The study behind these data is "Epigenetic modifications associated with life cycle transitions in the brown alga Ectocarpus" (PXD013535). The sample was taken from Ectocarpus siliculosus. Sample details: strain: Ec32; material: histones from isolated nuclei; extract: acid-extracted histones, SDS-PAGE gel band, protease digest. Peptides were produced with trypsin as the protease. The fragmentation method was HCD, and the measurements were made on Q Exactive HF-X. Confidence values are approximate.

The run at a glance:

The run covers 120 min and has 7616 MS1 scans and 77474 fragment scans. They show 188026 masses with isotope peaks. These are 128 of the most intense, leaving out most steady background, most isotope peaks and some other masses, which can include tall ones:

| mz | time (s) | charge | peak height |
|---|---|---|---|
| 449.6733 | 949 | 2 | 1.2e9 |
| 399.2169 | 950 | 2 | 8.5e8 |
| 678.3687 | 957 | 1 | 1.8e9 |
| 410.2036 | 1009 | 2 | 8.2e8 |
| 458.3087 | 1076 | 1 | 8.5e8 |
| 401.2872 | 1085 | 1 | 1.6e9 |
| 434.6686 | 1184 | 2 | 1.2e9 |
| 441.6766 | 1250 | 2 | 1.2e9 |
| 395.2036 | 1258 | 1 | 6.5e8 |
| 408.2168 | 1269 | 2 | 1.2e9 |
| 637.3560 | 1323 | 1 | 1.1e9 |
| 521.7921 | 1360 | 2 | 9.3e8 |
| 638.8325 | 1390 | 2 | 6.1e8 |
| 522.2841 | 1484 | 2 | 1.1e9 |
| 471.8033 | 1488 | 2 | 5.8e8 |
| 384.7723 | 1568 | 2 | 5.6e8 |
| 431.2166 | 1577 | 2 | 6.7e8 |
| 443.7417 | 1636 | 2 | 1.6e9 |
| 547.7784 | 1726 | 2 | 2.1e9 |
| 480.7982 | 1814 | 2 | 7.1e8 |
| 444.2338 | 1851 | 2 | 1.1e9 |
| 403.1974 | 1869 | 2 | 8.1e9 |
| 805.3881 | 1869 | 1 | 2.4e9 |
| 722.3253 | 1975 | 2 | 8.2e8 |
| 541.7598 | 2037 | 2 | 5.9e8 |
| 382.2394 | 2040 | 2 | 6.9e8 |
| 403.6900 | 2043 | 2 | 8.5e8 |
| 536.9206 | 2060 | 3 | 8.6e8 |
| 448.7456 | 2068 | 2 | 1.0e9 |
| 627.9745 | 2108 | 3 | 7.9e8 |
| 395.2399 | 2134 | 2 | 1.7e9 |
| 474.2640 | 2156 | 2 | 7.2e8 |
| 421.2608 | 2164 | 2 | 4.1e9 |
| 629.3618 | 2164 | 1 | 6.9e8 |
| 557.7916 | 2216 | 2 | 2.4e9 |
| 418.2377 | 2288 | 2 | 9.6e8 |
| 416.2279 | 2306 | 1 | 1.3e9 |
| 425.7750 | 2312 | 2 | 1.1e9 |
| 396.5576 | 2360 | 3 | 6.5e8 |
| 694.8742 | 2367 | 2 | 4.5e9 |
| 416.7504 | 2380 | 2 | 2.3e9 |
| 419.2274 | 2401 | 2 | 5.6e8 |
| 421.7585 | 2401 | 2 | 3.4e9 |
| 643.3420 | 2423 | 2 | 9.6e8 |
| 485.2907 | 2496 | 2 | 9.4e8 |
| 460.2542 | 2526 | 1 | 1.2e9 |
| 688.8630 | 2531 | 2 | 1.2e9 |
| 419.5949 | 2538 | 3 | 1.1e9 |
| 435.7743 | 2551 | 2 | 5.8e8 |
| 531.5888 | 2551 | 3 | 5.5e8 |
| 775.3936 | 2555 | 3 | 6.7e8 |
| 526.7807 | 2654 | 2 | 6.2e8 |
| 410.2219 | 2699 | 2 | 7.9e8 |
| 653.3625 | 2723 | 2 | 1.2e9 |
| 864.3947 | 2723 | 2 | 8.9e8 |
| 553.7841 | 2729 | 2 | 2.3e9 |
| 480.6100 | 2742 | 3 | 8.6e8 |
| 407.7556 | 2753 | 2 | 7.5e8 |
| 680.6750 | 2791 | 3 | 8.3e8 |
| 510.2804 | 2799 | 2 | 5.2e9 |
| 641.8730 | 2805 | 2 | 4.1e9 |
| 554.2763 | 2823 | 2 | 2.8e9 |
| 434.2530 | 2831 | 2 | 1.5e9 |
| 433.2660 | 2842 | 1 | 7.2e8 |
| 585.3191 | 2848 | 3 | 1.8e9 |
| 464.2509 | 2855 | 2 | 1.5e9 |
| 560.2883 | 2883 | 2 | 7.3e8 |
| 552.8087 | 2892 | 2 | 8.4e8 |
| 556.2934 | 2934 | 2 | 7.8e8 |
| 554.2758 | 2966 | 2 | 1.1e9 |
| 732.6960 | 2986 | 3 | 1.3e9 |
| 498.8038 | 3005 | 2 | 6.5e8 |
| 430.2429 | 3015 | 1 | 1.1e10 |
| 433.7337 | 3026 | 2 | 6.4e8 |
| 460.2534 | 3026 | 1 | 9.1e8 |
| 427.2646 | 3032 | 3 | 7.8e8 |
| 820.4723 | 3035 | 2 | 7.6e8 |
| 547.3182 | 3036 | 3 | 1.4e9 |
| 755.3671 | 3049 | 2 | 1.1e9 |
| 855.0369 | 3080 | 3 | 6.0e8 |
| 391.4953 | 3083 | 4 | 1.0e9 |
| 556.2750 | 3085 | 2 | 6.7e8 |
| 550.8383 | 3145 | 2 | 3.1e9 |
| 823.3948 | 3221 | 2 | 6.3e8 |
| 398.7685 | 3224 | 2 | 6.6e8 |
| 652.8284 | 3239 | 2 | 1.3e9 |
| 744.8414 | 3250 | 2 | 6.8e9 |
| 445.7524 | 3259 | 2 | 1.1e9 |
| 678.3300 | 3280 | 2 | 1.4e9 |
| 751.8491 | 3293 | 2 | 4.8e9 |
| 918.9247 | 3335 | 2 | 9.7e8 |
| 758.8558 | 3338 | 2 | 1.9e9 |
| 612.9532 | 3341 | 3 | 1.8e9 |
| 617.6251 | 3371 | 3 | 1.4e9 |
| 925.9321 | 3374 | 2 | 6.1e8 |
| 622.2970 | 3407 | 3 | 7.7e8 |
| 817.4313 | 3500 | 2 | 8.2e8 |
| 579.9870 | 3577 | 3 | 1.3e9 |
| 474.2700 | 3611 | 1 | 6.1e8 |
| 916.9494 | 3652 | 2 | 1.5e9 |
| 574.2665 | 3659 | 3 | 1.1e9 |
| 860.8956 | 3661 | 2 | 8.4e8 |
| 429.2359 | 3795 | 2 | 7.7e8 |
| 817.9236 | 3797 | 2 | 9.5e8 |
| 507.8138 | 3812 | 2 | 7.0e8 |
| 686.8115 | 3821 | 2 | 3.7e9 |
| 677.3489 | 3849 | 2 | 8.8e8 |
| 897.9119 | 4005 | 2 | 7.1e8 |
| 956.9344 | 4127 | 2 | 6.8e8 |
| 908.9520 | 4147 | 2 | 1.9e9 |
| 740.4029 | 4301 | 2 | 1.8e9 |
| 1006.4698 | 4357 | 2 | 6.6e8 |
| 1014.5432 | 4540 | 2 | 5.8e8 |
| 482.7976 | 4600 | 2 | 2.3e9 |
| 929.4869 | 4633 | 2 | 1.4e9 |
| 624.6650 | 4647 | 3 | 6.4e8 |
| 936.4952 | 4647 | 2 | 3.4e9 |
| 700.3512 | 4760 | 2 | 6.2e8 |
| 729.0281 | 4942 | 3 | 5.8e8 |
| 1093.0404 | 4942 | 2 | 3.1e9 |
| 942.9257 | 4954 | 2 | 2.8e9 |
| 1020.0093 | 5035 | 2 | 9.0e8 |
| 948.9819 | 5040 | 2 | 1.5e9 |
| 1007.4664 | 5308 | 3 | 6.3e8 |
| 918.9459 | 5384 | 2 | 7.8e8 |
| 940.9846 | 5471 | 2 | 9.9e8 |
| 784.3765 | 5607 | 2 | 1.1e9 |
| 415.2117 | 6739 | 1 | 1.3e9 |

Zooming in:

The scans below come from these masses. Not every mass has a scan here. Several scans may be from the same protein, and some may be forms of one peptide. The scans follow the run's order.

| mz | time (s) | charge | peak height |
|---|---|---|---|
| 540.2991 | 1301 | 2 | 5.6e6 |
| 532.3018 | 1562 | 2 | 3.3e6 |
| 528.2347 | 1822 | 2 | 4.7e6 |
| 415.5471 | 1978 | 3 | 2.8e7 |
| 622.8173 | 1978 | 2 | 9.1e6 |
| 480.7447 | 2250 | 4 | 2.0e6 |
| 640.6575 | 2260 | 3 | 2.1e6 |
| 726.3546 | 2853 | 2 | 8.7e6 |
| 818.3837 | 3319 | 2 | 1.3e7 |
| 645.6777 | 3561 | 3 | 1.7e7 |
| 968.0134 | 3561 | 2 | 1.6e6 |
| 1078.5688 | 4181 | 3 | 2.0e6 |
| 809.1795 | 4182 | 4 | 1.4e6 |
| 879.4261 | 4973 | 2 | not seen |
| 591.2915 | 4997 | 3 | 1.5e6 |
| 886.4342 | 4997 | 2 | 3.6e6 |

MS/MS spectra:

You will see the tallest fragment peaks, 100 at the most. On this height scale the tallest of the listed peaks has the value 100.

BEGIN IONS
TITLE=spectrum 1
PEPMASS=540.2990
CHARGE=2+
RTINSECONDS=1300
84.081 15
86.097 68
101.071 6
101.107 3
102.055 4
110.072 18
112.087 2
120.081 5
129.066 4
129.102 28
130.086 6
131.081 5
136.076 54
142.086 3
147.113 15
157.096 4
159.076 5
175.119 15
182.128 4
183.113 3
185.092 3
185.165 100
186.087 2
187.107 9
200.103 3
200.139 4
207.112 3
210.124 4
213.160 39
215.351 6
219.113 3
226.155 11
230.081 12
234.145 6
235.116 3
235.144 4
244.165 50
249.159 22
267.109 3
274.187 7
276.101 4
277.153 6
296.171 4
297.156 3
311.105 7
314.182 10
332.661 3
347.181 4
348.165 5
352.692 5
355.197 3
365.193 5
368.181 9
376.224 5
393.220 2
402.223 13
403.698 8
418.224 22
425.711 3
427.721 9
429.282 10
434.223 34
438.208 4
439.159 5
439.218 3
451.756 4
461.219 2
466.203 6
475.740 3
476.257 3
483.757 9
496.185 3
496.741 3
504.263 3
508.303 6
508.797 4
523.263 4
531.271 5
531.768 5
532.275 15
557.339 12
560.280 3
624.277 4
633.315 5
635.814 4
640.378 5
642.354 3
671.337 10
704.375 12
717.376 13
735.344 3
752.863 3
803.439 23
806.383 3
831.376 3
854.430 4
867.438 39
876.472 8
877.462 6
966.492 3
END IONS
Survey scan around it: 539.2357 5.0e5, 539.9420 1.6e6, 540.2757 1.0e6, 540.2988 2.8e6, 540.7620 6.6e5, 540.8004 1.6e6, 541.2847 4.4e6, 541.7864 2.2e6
Peak labels: 84.081 imm. K-NH3; 86.097 imm. L/I; 101.071 imm. Q; 101.107 imm. K; 129.102 y1-H2O; 130.086 y1-NH3; 136.076 imm. Y; 147.113 y1; 185.165 a2; 186.087 QG internal; 213.160 b2; 226.155 y2-H2O; 244.165 y2; 276.101 M[+15.9949]Q internal; 311.105 YM[+15.9949] internal; 314.182 QGK internal; 352.692 y6++; 376.224 b3; 402.223 y7-CH4SO++; 425.711 y7-NH3++; 429.282 y4; 434.223 y7++; 451.756 y8-CH4SO++; 461.219 M[+15.9949]QGK internal; 483.757 y8++; 496.185 YM[+15.9949]QG internal; 508.303 p-CH4SO++; 523.263 b4; 557.339 y5; 640.378 y6-CH4SO; 704.375 y6; 803.439 y7-CH4SO; 867.438 y7
Match: LVYM[+15.9949]QGKPK [very strong, 99%]
Source protein: START domain-containing protein (Esi_0006_0149, D8LQJ8)
Further peaks fit a co-eluting peptide: QVHPDTGISK (2+, m/z 541.28): 234.145 y2; 365.193 b3; 717.376 y7; 735.344 b7; 854.430 y8

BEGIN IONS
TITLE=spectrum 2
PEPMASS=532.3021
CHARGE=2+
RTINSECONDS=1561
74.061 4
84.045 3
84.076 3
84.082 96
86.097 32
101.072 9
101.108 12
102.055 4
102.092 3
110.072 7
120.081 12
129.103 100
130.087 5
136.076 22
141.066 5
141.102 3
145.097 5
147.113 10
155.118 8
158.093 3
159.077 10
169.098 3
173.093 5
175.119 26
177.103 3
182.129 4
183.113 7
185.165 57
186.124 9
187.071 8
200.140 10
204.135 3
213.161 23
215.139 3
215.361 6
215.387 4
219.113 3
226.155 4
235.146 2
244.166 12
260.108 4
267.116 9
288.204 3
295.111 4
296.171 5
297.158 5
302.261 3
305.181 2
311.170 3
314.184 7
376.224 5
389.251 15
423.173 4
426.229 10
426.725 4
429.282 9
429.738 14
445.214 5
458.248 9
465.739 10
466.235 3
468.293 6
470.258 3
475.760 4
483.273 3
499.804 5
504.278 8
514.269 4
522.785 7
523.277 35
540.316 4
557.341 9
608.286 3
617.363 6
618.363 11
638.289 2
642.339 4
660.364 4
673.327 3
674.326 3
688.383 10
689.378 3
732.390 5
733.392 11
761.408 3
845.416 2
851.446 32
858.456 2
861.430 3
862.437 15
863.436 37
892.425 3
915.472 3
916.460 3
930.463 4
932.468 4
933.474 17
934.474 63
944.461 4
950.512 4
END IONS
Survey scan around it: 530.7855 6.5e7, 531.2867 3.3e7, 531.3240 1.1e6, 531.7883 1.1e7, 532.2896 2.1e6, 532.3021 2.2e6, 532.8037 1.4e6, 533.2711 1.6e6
Compared with scan 1, the neutral mass is about 15.99 Da lighter. The peaks in common include that scan's b2, b3, y1, y2, y4 and y5. Shifted by that mass, divided by the ion's charge: scan 1's y6 to 688.383, y7 to 851.446, y7++ to 426.229, y8++ to 475.760.
Peak labels: 84.045 imm. Q-NH3; 84.082 imm. K-NH3; 86.097 imm. L/I; 101.072 imm. Q; 101.108 imm. K; 129.103 y1-H2O; 130.087 y1-NH3; 136.076 imm. Y; 147.113 y1; 185.165 a2; 213.161 b2; 226.155 y2-H2O; 244.166 y2; 314.184 QGK internal; 376.224 b3; 423.173 YMQ internal; 426.229 y7++; 429.282 y4; 475.760 y8++; 540.316 y5-NH3; 557.341 y5; 674.326 b6-H2O; 688.383 y6; 851.446 y7; 950.512 y8
Match: LVYMQGKPK [very strong, 99%]
Source protein: START domain-containing protein (Esi_0006_0149, D8LQJ8)
Further peaks fit a co-eluting peptide: KAEDIDTIR (2+, m/z 530.79): 175.119 y1; 200.140 b2; 288.204 y2; 389.251 y3; 504.278 y4; 617.363 y5; 732.390 y6; 861.430 y7; 932.468 y8

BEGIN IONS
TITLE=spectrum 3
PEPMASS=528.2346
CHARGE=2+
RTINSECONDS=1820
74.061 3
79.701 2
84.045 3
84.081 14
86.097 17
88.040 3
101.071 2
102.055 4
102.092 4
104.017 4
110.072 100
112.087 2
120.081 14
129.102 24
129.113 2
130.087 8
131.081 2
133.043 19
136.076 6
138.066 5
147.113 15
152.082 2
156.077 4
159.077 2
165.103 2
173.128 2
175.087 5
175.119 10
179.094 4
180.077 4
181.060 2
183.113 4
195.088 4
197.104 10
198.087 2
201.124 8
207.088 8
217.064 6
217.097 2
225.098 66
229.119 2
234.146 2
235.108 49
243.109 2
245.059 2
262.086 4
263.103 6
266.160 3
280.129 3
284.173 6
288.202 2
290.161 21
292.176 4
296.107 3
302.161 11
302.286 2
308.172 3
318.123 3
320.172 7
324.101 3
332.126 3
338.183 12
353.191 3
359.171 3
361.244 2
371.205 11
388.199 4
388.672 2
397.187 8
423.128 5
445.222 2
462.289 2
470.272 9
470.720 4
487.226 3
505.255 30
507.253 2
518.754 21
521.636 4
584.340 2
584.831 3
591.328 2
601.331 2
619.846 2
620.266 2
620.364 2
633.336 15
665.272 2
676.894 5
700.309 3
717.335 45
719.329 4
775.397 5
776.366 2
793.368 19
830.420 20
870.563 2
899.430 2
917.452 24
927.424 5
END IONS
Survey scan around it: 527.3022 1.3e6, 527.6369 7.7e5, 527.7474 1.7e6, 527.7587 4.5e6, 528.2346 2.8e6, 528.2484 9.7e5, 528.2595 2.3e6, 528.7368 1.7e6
Peak labels: 84.081 imm. K-NH3; 88.040 a1; 110.072 imm. H; 120.081 imm. F; 129.102 y1-H2O; 130.087 y1-NH3; 133.043 imm. C(cam); 136.076 imm. Y; 147.113 y1; 235.108 a2; 263.103 b2; 266.160 y2-H2O; 284.173 y2; 353.191 y3-H2O; 371.205 y3; 388.672 y6-NH3++; 397.187 y6++; 470.272 y4; 470.720 y7++; 633.336 y5; 793.368 y6
Match: DFC[+57.0215]YVSHK [very strong, 99%]
Source protein: START domain-containing protein (Esi_0006_0149, D8LQJ8)
Further peaks fit a co-eluting peptide: HSLPDGLC[+57.0215]R (2+, m/z 527.76): 175.119 y1; 225.098 b2; 338.183 b3; 505.255 y4; 717.335 y6; 830.420 y7; 917.452 y8

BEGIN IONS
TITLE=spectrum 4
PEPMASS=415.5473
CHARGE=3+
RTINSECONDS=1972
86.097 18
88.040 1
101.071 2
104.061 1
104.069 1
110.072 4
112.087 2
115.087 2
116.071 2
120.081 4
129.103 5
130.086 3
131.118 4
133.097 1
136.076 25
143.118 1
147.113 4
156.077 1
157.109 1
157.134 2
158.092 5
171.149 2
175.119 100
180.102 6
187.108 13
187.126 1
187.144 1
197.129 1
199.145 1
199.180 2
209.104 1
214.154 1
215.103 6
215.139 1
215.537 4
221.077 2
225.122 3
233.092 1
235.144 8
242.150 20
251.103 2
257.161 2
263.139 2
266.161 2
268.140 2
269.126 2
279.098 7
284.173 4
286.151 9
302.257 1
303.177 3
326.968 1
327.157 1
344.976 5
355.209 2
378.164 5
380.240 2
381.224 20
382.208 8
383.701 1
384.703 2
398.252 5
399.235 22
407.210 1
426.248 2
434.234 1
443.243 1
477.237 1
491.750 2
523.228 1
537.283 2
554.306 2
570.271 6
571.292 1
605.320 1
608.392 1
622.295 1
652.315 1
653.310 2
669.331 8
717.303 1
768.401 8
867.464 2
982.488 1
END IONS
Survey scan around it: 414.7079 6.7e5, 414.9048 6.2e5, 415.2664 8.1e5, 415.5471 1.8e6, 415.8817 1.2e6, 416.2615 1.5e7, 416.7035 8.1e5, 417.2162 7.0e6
Peak labels: 88.040 imm. D; 101.071 imm. Q; 110.072 imm. H; 129.103 y1-H2O; 130.086 y1-NH3; 136.076 imm. Y; 147.113 y1; 235.144 a2; 263.139 b2; 266.161 y2-H2O; 284.173 y2; 355.209 y3; 378.164 b3; 384.703 y7++; 426.248 y4; 434.234 y8++; 477.237 b4; 491.750 y9++; 537.283 y5-NH3; 554.306 y5; 652.315 y6-NH3; 669.331 y6; 768.401 y7; 867.464 y8; 982.488 y9
Match: VYDVVDQAAHK [very strong, 99%]
Source protein: START domain-containing protein (Esi_0006_0149, D8LQJ8)

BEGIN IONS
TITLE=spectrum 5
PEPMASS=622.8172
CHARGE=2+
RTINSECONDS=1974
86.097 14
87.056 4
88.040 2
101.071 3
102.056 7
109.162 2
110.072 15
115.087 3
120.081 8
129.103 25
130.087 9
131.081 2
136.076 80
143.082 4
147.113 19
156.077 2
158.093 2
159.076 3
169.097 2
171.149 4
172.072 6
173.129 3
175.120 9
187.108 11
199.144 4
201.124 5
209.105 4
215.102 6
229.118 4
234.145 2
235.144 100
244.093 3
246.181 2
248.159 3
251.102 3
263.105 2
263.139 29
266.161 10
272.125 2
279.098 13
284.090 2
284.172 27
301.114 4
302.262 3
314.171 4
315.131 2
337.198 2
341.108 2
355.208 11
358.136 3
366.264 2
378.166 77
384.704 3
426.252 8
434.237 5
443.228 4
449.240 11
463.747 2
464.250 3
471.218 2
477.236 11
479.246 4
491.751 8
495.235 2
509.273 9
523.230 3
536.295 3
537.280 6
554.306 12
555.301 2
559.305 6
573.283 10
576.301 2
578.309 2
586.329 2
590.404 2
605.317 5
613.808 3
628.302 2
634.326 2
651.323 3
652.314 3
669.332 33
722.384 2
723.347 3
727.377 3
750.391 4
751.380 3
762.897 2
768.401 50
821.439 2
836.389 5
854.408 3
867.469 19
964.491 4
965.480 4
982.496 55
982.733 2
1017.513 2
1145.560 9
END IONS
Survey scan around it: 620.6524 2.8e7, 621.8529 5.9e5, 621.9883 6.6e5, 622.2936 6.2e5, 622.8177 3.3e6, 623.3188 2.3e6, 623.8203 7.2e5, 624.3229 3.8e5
The same neutral mass as scan 4, at another charge and at about the same time. Shared peaks include that scan's y5, y6, y7, y7++, y8, y8++, y9 and y9++.
Peak labels: 88.040 imm. D; 101.071 imm. Q; 110.072 imm. H; 115.087 AA-CO internal; 129.103 y1-H2O; 130.087 y1-NH3; 136.076 imm. Y; 143.082 AA internal; 147.113 y1; 171.149 VV-CO internal; 187.108 DV-CO internal; 199.144 VV internal; 209.105 AH internal; 215.102 DV internal; 235.144 a2; 244.093 DQ internal; 251.102 YD-CO internal; 263.139 b2; 266.161 y2-H2O; 279.098 YD internal; 284.172 y2; 314.171 DVV internal; 315.131 DQA internal; 337.198 y3-H2O; 355.208 y3; 378.166 b3; 384.704 y7++; 434.237 y8++; 449.240 a4; 477.236 b4; 491.751 y9++; 537.280 y5-NH3; 554.306 y5; 573.283 y10++; 576.301 b5; 613.808 p-H2O++; 651.323 y6-H2O; 669.332 y6; 750.391 y7-H2O; 751.380 y7-NH3; 768.401 y7; 867.469 y8; 964.491 y9-H2O; 982.496 y9; 1145.560 y10
Match: VYDVVDQAAHK [very strong, 99%]
Source protein: START domain-containing protein (Esi_0006_0149, D8LQJ8)

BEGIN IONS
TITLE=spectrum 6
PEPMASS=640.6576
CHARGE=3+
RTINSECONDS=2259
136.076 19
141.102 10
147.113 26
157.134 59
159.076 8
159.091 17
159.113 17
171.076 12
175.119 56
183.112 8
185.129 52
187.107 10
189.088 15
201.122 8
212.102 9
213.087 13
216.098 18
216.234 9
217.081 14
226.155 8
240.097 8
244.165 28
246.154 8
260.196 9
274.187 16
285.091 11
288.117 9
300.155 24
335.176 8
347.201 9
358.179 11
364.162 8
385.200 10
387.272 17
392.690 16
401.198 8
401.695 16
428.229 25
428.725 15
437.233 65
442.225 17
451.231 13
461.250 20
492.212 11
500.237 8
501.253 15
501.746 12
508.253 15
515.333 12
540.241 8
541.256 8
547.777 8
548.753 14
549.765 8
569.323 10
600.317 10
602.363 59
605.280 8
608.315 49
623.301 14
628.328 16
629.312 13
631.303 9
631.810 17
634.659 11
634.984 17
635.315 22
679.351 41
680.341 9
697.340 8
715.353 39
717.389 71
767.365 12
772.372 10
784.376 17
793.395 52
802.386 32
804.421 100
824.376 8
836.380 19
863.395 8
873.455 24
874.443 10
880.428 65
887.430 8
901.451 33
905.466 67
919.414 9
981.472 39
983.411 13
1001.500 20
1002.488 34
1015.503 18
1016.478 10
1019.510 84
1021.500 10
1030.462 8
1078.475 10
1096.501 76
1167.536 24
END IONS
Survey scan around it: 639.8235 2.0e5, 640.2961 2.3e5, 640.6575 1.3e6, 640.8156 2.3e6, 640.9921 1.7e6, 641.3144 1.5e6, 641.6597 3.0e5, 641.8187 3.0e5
Peak labels: 159.091 imm. W; 159.113 SV-CO internal; 171.076 TS-H2O internal; 175.119 y1; 187.107 SV internal; 189.088 TS internal; 216.098 NT internal; 274.187 y2; 358.179 b5++; 387.272 y3; 392.690 b6-H2O++; 401.695 b6++; 442.225 b7-H2O++; 451.231 b7++; 501.253 y9-H2O++; 501.746 y9-NH3++; 508.253 b8++; 515.333 y4; 549.765 b9-H2O++; 600.317 b4; 602.363 y5; 634.659 p-H2O+++; 634.984 p-NH3+++; 635.315 p-NH3+++ M+1; 697.340 b5-H2O; 715.353 b5; 717.389 y6; 784.376 b6-H2O; 802.386 b6; 804.421 y7; 873.455 a7; 901.451 b7; 905.466 y8; 1001.500 y9-H2O; 1002.488 y9-NH3; 1015.503 b8; 1019.510 y9
Match: RKEWDSVNTSDSQLVR [very strong, 99%]
Source protein: START domain-containing protein (Esi_0006_0149, D8LQJ8)

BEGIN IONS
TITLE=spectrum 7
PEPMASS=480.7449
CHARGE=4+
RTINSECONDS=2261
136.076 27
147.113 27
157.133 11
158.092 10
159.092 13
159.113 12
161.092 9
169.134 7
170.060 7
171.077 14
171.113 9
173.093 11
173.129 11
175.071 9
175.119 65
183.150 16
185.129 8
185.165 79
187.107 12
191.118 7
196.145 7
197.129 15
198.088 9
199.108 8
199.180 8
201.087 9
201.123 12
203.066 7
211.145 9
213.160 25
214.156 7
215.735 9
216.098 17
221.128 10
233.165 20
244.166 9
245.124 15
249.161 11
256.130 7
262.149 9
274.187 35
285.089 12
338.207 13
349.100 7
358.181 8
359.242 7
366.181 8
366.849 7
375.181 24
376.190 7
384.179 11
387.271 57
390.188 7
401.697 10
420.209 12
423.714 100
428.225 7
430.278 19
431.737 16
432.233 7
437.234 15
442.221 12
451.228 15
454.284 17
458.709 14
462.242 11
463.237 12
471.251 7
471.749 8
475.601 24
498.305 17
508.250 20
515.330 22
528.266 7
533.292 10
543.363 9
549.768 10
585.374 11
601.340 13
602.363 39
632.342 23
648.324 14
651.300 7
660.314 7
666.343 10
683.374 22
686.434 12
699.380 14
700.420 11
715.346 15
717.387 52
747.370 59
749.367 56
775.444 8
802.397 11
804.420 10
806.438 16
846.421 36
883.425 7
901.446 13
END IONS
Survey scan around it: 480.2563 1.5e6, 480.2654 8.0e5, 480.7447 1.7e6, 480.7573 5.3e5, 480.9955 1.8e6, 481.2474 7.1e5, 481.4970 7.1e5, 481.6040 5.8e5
The same neutral mass as scan 6, at another charge and at about the same time. The peaks in common include that scan's b8++, y1, y2, y3, y4, y5, y6 and y7.
Peak labels: 158.092 y1-NH3; 159.092 imm. W; 175.119 y1; 274.187 y2; 358.181 b5++; 387.271 y3; 401.697 b6++; 442.221 b7-H2O++; 451.228 b7++; 498.305 y4-NH3; 508.250 b8++; 515.330 y4; 549.768 b9-H2O++; 602.363 y5; 651.300 b11-NH3++; 699.380 y6-H2O; 715.346 b5; 717.387 y6; 802.397 b6; 804.420 y7; 901.446 b7
Match: RKEWDSVNTSDSQLVR [very strong, 99%]
Source protein: START domain-containing protein (Esi_0006_0149, D8LQJ8)

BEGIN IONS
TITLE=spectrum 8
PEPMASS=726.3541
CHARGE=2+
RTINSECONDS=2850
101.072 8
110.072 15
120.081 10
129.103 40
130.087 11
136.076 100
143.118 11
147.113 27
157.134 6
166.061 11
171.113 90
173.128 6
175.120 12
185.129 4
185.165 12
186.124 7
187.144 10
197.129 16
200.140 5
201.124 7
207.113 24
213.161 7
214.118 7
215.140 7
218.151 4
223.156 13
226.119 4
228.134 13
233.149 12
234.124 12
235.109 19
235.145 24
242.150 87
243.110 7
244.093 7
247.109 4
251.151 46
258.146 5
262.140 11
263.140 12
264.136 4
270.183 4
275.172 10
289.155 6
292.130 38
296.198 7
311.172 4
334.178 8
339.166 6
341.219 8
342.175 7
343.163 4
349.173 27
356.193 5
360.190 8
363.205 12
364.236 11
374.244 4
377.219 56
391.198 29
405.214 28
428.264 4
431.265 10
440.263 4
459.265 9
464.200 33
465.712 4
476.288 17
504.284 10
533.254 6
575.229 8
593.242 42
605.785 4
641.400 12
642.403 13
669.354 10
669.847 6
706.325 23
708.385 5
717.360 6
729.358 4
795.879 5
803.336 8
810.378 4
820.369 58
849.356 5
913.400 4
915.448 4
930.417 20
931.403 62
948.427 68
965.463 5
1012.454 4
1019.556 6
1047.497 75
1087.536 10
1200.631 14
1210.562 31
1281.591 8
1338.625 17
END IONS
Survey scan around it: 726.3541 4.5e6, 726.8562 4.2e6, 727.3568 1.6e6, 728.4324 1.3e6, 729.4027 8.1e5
Peak labels: 101.072 imm. Q; 129.103 y1-H2O; 130.087 y1-NH3; 136.076 imm. Y; 143.118 a2; 147.113 y1; 171.113 b2; 200.140 VQ-CO internal; 207.113 AY-CO internal; 228.134 VQ internal; 235.109 AY internal; 235.145 YV-CO internal; 242.150 b3; 243.110 QN internal; 262.140 y2; 263.140 YV internal; 292.130 GAY internal; 334.178 AYV internal; 342.175 VQN internal; 349.173 y3; 356.193 QNI internal; 377.219 a4; 391.198 YVQ internal; 405.214 b4; 464.200 y4; 465.712 y8-H2O++; 476.288 a5; 504.284 b5; 575.229 y5-H2O; 593.242 y5; 605.785 y10++; 706.325 y6; 729.358 b7-NH3; 803.336 y7-NH3; 820.369 y7; 930.417 y8-H2O; 931.403 y8-NH3; 948.427 y8; 1047.497 y9; 1210.562 y10; 1281.591 y11; 1338.625 y12
Match: LGAYVQNIEDSDK [very strong, 99%]
Source protein: START domain-containing protein (Esi_0006_0149, D8LQJ8)
Further peaks fit a co-eluting peptide: LHLNTDDPIGVGAK (2+, m/z 725.39): 218.151 y2; 251.151 b2; 275.172 y3; 364.236 b3; 431.265 y5; 641.400 y7

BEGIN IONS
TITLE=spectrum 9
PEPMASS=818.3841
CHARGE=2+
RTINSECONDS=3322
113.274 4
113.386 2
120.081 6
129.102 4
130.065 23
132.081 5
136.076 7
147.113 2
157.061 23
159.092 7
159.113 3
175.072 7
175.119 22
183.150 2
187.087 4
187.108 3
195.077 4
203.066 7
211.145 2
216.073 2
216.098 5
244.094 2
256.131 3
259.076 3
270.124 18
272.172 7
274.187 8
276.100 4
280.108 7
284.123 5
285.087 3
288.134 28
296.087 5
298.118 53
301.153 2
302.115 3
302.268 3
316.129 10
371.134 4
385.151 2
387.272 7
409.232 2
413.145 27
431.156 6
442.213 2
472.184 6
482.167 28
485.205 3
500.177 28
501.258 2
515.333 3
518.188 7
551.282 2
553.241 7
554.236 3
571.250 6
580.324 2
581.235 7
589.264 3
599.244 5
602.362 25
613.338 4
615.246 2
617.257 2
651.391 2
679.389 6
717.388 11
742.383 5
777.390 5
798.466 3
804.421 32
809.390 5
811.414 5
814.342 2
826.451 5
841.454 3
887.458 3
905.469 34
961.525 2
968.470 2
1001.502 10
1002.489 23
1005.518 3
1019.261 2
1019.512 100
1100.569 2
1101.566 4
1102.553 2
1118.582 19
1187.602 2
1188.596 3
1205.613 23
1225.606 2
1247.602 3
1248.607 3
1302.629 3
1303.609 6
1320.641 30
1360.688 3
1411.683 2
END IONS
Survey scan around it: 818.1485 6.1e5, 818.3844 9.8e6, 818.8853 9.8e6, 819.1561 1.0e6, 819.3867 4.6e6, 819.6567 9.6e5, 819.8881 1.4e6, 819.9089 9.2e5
Compared with scan 7, this peptide measures about 284.20 Da lighter. Recurring here: that scan's y1, y2, y3, y4, y5, y6 and y7. Shifted by that mass: that scan's b5 to 431.156 (b3 here), b6 to 518.188 (b4 here), b7 to 617.257 (b5 here).
Peak labels: 159.092 imm. W; 159.113 SV-CO internal; 175.072 DS-CO internal; 175.119 y1; 187.108 SV internal; 203.066 DS internal; 216.098 NT internal; 274.187 y2; 288.134 a2; 298.118 b2-H2O; 301.153 SVN internal; 302.115 WD internal; 316.129 b2; 387.272 y3; 413.145 b3-H2O; 431.156 b3; 500.177 b4-H2O; 501.258 y9-H2O++; 515.333 y4; 518.188 b4; 551.282 y10-NH3++; 589.264 a5; 599.244 b5-H2O; 602.362 y5; 617.257 b5; 717.388 y6; 804.421 y7; 814.342 b7-H2O; 887.458 y8-H2O; 905.469 y8; 1001.502 y9-H2O; 1002.489 y9-NH3; 1019.512 y9; 1100.569 y10-H2O; 1118.582 y10; 1187.602 y11-H2O; 1188.596 y11-NH3; 1205.613 y11; 1302.629 y12-H2O; 1303.609 y12-NH3; 1320.641 y12
Match: EWDSVNTSDSQLVR [very strong, 99%]
Source protein: START domain-containing protein (Esi_0006_0149, D8LQJ8)

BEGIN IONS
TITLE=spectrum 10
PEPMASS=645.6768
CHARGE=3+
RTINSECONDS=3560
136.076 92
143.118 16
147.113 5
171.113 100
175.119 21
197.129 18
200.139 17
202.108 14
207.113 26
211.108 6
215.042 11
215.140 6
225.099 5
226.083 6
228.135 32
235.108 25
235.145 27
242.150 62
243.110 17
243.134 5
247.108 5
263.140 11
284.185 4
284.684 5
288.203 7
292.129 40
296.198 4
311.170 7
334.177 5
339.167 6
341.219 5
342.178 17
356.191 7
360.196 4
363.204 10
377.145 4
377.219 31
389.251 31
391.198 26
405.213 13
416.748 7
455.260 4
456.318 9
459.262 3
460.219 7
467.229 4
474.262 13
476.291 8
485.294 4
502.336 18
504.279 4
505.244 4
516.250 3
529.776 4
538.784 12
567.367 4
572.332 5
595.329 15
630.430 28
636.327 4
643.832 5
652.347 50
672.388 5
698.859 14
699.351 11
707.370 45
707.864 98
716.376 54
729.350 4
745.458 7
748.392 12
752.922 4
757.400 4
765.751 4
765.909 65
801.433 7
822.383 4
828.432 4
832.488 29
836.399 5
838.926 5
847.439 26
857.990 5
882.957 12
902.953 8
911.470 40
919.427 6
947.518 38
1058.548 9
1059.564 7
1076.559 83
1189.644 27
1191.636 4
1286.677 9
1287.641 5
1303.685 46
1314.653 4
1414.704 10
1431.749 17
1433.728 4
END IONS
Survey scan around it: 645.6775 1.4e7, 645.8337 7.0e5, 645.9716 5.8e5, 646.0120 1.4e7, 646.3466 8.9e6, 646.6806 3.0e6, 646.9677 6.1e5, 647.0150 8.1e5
Compared with scan 8, the neutral mass is about 483.31 Da heavier. Shared peaks include scan 8's b2, b3, b4 and b5. Shifted by that mass: scan 8's y1 to 630.430 (y5 here), y2 to 745.458 (y6 here), y3 to 832.488 (y7 here), y4 to 947.518 (y8 here), y5 to 1076.559 (y9 here).
Peak labels: 136.076 imm. Y; 143.118 a2; 171.113 b2; 175.119 y1; 197.129 IT-H2O internal; 200.139 VQ-CO internal; 207.113 AY-CO internal; 215.140 IT internal; 228.135 VQ internal; 235.108 AY internal; 235.145 YV-CO internal; 242.150 b3; 243.110 QN internal; 243.134 IE internal; 263.140 YV internal; 288.203 y2; 292.129 GAY internal; 334.177 AYV internal; 342.178 VQN internal; 356.191 QNI internal; 377.219 a4; 389.251 y3; 391.198 YVQ internal; 405.213 b4; 416.748 y7++; 455.260 VQNI internal; 456.318 KITL internal; 474.262 y8++; 476.291 a5; 502.336 y4; 504.279 b5; 505.244 YVQN internal; 529.776 y9-H2O++; 538.784 y9++; 595.329 y10++; 630.430 y5; 643.832 y11-NH3++; 652.347 y11++; 707.370 y12-H2O++; 707.864 y12-NH3++; 716.376 y12++; 729.350 b7-NH3; 745.458 y6; 757.400 y13-NH3++; 765.909 y13++; 832.488 y7; 838.926 y14-NH3++; 847.439 y14++; 882.957 y15++; 902.953 y16-NH3++; 911.470 y16++; 947.518 y8; 1058.548 y9-H2O; 1076.559 y9; 1189.644 y10; 1303.685 y11; 1431.749 y12
Match: LGAYVQNIEDSDKITLR [very strong, 99%]
Source protein: START domain-containing protein (Esi_0006_0149, D8LQJ8)

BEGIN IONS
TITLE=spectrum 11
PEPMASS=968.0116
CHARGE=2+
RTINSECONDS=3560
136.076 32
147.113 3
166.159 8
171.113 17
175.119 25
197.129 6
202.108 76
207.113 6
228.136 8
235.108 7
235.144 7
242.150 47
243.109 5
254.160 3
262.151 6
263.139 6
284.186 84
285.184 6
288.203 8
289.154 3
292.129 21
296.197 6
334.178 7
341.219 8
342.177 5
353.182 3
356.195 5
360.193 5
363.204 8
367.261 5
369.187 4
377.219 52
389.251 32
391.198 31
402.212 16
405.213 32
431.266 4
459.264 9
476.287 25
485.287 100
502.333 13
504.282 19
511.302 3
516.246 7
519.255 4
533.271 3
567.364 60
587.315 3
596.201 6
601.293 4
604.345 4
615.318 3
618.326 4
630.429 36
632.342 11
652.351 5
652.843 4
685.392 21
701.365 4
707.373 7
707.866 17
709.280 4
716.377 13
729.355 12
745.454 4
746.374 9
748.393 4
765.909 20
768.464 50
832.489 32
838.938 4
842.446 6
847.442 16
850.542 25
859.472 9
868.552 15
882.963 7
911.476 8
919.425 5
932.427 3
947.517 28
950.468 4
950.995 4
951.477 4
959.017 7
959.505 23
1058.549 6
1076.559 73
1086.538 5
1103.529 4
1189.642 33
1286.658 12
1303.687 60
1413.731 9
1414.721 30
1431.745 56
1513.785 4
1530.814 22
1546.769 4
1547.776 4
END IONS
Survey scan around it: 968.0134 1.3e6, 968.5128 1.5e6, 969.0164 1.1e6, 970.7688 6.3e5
Same neutral mass as scan 10, in a different charge state and at about the same time. Shared peaks include scan 10's y11, y11++, y12, y12++, y13++, y14++, y15++ and y16++.
Peak labels: 136.076 imm. Y; 171.113 b2; 175.119 y1; 207.113 AY-CO internal; 228.136 VQ internal; 235.108 AY internal; 235.144 YV-CO internal; 242.150 b3; 243.109 QN internal; 263.139 YV internal; 288.203 y2; 292.129 GAY internal; 334.178 AYV internal; 342.177 VQN internal; 356.195 QNI internal; 377.219 a4; 389.251 y3; 391.198 YVQ internal; 405.213 b4; 476.287 a5; 502.333 y4; 504.282 b5; 604.345 a6; 615.318 b6-NH3; 630.429 y5; 632.342 b6; 652.351 y11++; 707.373 y12-H2O++; 707.866 y12-NH3++; 716.377 y12++; 729.355 b7-NH3; 745.454 y6; 765.909 y13++; 832.489 y7; 842.446 b8-NH3; 847.442 y14++; 859.472 b8; 882.963 y15++; 911.476 y16++; 947.517 y8; 959.505 p-NH3++; 1058.549 y9-H2O; 1076.559 y9; 1103.529 b10; 1189.642 y10; 1286.658 y11-NH3; 1303.687 y11; 1413.731 y12-H2O; 1414.721 y12-NH3; 1431.745 y12; 1513.785 y13-NH3; 1530.814 y13; 1546.769 b14; 1547.776 b14 M+1
Match: LGAYVQNIEDSDKITLR [very strong, 99%]
Source protein: START domain-containing protein (Esi_0006_0149, D8LQJ8)

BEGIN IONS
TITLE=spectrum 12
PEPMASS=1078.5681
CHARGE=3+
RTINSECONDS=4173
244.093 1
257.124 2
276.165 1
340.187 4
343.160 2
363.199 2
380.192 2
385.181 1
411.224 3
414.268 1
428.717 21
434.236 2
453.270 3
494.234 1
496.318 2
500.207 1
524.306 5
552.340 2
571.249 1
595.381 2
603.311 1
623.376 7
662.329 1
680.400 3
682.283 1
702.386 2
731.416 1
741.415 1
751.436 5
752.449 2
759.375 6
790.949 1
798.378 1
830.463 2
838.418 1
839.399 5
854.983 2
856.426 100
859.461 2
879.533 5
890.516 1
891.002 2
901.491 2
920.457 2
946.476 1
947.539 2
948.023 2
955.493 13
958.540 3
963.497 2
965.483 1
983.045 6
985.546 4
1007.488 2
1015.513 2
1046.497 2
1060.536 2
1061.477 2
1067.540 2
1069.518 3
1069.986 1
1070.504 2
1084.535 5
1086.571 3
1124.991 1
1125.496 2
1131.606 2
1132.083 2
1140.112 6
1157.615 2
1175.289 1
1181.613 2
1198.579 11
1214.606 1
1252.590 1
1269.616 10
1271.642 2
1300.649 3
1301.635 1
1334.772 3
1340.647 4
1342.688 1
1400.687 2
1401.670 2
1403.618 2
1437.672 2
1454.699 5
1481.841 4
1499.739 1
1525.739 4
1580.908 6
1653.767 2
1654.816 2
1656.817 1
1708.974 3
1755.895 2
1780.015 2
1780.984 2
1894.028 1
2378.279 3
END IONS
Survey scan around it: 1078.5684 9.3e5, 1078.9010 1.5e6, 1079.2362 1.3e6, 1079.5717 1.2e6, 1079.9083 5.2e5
Peak labels: 244.093 NE internal; 257.124 ANA internal; 276.165 y2; 340.187 PLE internal; 343.160 NEV internal; 363.199 y3; 380.192 y7++; 385.181 QANA internal; 411.224 b4; 428.717 y8++; 434.236 y4; 453.270 PLEL internal; 494.234 PPNNA internal; 524.306 b5; 552.340 PLELV internal; 595.381 a6; 603.311 PGSTLF internal; 623.376 b6; 662.329 y6; 680.400 b7; 741.415 b15++; 751.436 b8; 759.375 y7; 790.949 b16++; 838.418 y8-H2O; 839.399 y8-NH3; 854.983 b17++; 856.426 y8; 879.533 b9; 890.516 b18++; 947.539 b19++; 955.493 y9; 983.045 b20++; 1084.535 y10; 1131.606 b23-NH3++; 1140.112 b23++; 1198.579 y11; 1252.590 y12-NH3; 1269.616 y12; 1334.772 b14; 1340.647 y13; 1437.672 y14-NH3; 1454.699 y14; 1481.841 b15; 1525.739 y15; 1580.908 b16; 1708.974 b17; 1780.015 b18; 1894.028 b19; 2378.279 b24
Match: APLELVGAKPGSTLFVQANAANEVPPNNASTR [very strong, 99%]
Source protein: START domain-containing protein (Esi_0006_0149, D8LQJ8)

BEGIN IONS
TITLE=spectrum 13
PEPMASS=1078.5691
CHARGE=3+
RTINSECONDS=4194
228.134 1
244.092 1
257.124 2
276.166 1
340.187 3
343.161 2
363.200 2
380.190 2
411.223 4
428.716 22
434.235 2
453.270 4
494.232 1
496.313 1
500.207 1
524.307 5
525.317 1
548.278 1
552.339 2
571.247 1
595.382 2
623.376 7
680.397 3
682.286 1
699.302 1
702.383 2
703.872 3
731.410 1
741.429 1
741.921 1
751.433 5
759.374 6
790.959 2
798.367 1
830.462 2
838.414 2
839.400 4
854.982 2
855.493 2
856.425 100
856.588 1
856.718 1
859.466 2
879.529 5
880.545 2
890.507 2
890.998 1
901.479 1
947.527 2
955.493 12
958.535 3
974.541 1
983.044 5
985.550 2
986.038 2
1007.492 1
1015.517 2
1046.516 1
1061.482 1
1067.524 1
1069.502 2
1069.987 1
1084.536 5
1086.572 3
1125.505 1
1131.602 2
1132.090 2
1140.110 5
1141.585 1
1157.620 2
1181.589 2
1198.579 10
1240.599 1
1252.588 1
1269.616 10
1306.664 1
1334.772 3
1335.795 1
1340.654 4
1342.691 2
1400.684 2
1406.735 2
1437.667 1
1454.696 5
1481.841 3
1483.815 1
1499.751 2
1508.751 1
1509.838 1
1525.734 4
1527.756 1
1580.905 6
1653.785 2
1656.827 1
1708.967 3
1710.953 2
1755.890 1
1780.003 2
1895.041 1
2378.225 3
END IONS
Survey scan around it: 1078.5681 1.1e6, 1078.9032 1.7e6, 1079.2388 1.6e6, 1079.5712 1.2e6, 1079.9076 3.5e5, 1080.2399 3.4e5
The same precursor as scan 12 and at about the same time. Shared peaks include scan 12's y8++, y9, y10, y11, y12, y13, y14 and y15.
Peak labels: 228.134 VQ internal; 244.092 NE internal; 257.124 ANA internal; 276.166 y2; 340.187 PLE internal; 343.161 NEV internal; 363.200 y3; 380.190 y7++; 411.223 b4; 428.716 y8++; 434.235 y4; 453.270 PLEL internal; 494.232 PPNNA internal; 496.313 a5; 524.307 b5; 548.278 y5; 552.339 PLELV internal; 595.382 a6; 623.376 b6; 680.397 b7; 751.433 b8; 759.374 y7; 790.959 b16++; 838.414 y8-H2O; 839.400 y8-NH3; 854.982 b17++; 856.425 y8; 879.529 b9; 890.507 b18++; 947.527 b19++; 955.493 y9; 983.044 b20++; 1084.536 y10; 1140.110 b23++; 1198.579 y11; 1252.588 y12-NH3; 1269.616 y12; 1334.772 b14; 1340.654 y13; 1437.667 y14-NH3; 1454.696 y14; 1481.841 b15; 1525.734 y15; 1580.905 b16; 1653.785 y16; 1708.967 b17; 1780.003 b18
Match: APLELVGAKPGSTLFVQANAANEVPPNNASTR [very strong, 99%]
Source protein: START domain-containing protein (Esi_0006_0149, D8LQJ8)

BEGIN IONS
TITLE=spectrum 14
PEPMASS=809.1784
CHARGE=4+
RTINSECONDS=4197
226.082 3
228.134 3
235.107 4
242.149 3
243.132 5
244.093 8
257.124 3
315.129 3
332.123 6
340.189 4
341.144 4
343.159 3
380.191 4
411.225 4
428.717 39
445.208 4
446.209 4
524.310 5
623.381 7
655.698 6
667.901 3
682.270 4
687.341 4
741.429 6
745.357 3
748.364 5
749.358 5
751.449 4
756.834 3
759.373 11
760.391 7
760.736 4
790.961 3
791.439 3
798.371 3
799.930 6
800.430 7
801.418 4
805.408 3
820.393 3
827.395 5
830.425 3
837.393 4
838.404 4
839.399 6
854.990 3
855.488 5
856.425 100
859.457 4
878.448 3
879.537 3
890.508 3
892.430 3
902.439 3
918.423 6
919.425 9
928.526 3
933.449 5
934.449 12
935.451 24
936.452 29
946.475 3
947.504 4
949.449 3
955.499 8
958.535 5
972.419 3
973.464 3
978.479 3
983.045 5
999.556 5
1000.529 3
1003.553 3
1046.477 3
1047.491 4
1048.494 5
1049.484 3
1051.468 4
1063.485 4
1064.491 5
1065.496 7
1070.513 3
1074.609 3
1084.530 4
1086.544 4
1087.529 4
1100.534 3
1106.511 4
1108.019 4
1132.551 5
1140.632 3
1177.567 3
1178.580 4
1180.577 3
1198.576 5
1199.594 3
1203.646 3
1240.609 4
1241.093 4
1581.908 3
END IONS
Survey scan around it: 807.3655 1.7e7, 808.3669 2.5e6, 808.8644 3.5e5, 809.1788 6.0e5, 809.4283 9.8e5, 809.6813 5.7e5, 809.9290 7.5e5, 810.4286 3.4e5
The same neutral mass as scan 13, in a different charge state and at about the same time. The peaks in common include scan 13's b20++, y7, y7++, y8, y8++, y9, y10 and y11.
Peak labels: 228.134 VGA internal; 257.124 ANA internal; 315.129 ANE internal; 340.189 PLE internal; 343.159 NEV internal; 380.191 y7++; 411.225 b4; 428.717 y8++; 524.310 b5; 623.381 b6; 741.429 b15++; 751.449 b8; 759.373 y7; 790.961 b16++; 827.395 y16++; 838.404 y8-H2O; 839.399 y8-NH3; 854.990 b17++; 855.488 b17++ M+1; 856.425 y8; 879.537 b9; 890.508 b18++; 955.499 y9; 983.045 b20++; 1084.530 y10; 1180.577 y11-H2O; 1198.576 y11
Match: APLELVGAKPGSTLFVQANAANEVPPNNASTR [strong, 90%]
Source protein: START domain-containing protein (Esi_0006_0149, D8LQJ8)

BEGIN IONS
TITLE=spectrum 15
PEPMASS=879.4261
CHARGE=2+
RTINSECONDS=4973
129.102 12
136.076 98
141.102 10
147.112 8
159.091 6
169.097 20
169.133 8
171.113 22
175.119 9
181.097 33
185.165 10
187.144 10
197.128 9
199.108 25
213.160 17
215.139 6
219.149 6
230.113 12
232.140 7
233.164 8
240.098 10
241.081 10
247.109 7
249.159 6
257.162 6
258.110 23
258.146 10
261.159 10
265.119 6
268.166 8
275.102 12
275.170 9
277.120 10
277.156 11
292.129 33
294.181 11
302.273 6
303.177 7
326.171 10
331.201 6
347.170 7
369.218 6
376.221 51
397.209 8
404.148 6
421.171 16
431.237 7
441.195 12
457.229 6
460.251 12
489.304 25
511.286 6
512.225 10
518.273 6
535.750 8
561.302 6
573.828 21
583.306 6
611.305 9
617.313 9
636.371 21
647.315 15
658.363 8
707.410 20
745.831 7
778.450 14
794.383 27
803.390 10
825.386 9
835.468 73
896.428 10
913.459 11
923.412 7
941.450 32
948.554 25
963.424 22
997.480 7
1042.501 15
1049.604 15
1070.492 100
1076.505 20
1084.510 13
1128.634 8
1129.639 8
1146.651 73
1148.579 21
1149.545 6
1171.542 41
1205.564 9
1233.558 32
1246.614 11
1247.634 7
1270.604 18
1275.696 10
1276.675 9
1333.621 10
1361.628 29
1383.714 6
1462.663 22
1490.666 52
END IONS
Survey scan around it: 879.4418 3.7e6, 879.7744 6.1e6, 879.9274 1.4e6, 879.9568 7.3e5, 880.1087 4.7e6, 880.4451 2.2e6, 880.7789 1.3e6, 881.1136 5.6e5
Peak labels: 141.102 a2; 159.091 imm. W; 169.097 b2; 175.119 y1; 232.140 y2; 268.166 b3; 303.177 y3; 397.209 b4; 431.237 y4; 512.225 b5; 583.306 a6; 611.305 b6; 617.313 y5; 803.390 y6; 963.424 y7; 1076.505 y8; 1246.614 y10; 1361.628 y11; 1490.666 y12
Match: APVEDVALC[+57.0215]WWQAGR [very strong, 99%]
Source protein: START domain-containing protein (Esi_0006_0149, D8LQJ8)
Further peaks fit a co-eluting peptide: FVRDEFFEYQEPTIGAAFLTQK (3+, m/z 879.44): 147.112 y1; 275.170 y2; 376.221 y3; 489.304 y4; 518.273 b4; 636.371 y5; 647.315 b5; 707.410 y6; 778.450 y7; 794.383 b6; 835.468 y8; 941.450 b7; 948.554 y9; 1070.492 b8; 1146.651 y11; 1233.558 b9; 1275.696 y12

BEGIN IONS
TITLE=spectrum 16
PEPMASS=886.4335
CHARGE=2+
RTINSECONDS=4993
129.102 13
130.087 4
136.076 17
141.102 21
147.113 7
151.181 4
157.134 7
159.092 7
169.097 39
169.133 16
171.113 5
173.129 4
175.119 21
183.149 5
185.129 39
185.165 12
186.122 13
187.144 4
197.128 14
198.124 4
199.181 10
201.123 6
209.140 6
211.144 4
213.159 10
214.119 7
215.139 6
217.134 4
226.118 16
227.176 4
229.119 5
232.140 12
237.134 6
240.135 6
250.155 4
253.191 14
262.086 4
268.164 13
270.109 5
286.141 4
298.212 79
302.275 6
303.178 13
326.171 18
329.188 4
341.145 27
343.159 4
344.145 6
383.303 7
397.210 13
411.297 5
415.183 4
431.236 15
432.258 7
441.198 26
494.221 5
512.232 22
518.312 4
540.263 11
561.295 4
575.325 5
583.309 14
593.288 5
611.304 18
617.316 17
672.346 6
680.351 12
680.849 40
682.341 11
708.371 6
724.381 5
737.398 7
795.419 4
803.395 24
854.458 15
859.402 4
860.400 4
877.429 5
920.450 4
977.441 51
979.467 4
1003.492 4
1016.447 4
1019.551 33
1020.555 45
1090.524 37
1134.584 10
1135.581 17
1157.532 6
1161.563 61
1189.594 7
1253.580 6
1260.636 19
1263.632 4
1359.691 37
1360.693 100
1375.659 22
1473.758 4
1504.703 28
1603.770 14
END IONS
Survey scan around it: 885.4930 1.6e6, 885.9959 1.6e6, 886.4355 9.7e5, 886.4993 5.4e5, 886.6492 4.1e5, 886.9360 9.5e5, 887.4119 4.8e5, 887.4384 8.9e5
Against scan 15, the neutral mass is about 14.01 Da heavier. The peaks in common include scan 15's b5, b6, y1, y2, y3, y4, y5 and y6. Moved by the same mass: that scan's y7 to 977.441, y8 to 1090.524, y10 to 1260.636, y11 to 1375.659, y12 to 1504.703.
Peak labels: 141.102 a2; 159.092 imm. W; 169.097 b2; 175.119 y1; 232.140 y2; 250.155 b3-H2O; 268.164 b3; 286.141 DVA internal; 303.178 y3; 326.171 PVE internal; 344.145 VED internal; 397.210 b4; 415.183 EDVA internal; 431.236 y4; 441.198 PVED internal; 494.221 b5-H2O; 512.232 b5; 540.263 PVEDV internal; 583.309 a6; 593.288 b6-H2O; 611.304 b6; 617.316 y5; 682.341 b7; 795.419 b8; 803.395 y6; 877.429 p-H2O++; 977.441 y7; 1090.524 y8; 1161.563 y9; 1260.636 y10; 1375.659 y11; 1504.703 y12; 1603.770 y13
Match: APVEDVALC[+71.0371]WWQAGR [strong, 90%]
Source protein: START domain-containing protein (Esi_0006_0149, D8LQJ8)

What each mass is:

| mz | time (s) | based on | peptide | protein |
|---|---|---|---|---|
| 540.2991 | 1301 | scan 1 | LVYM[+15.9949]QGKPK | START domain-containing protein (D8LQJ8) |
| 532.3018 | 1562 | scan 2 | LVYMQGKPK | START domain-containing protein (D8LQJ8) |
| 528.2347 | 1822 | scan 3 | DFC[+57.0215]YVSHK | START domain-containing protein (D8LQJ8) |
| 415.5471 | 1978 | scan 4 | VYDVVDQAAHK | START domain-containing protein (D8LQJ8) |
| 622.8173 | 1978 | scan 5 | VYDVVDQAAHK | START domain-containing protein (D8LQJ8) |
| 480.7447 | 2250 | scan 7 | RKEWDSVNTSDSQLVR | START domain-containing protein (D8LQJ8) |
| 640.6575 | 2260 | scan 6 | RKEWDSVNTSDSQLVR | START domain-containing protein (D8LQJ8) |
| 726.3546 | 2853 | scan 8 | LGAYVQNIEDSDK | START domain-containing protein (D8LQJ8) |
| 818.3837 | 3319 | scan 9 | EWDSVNTSDSQLVR | START domain-containing protein (D8LQJ8) |
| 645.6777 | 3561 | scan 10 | LGAYVQNIEDSDKITLR | START domain-containing protein (D8LQJ8) |
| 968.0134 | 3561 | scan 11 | LGAYVQNIEDSDKITLR | START domain-containing protein (D8LQJ8) |
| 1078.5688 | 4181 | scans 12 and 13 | APLELVGAKPGSTLFVQANAANEVPPNNASTR | START domain-containing protein (D8LQJ8) |
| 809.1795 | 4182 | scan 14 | APLELVGAKPGSTLFVQANAANEVPPNNASTR | START domain-containing protein (D8LQJ8) |
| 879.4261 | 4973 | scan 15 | APVEDVALC[+57.0215]WWQAGR | START domain-containing protein (D8LQJ8) |
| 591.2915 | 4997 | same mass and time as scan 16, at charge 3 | APVEDVALC[+71.0371]WWQAGR | START domain-containing protein (D8LQJ8) |
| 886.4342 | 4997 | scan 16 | APVEDVALC[+71.0371]WWQAGR | START domain-containing protein (D8LQJ8) |

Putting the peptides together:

- Scans 1, 2, 3, 4, 5, 6, 7, 8, 9, 10, 11, 12, 13, 14, 15 and 16: 9 peptides of START domain-containing protein (Esi_0006_0149, D8LQJ8). These scans cover residues 35-51, 59-69, 86-116, 124-132 and 141-180 of its 253 residues.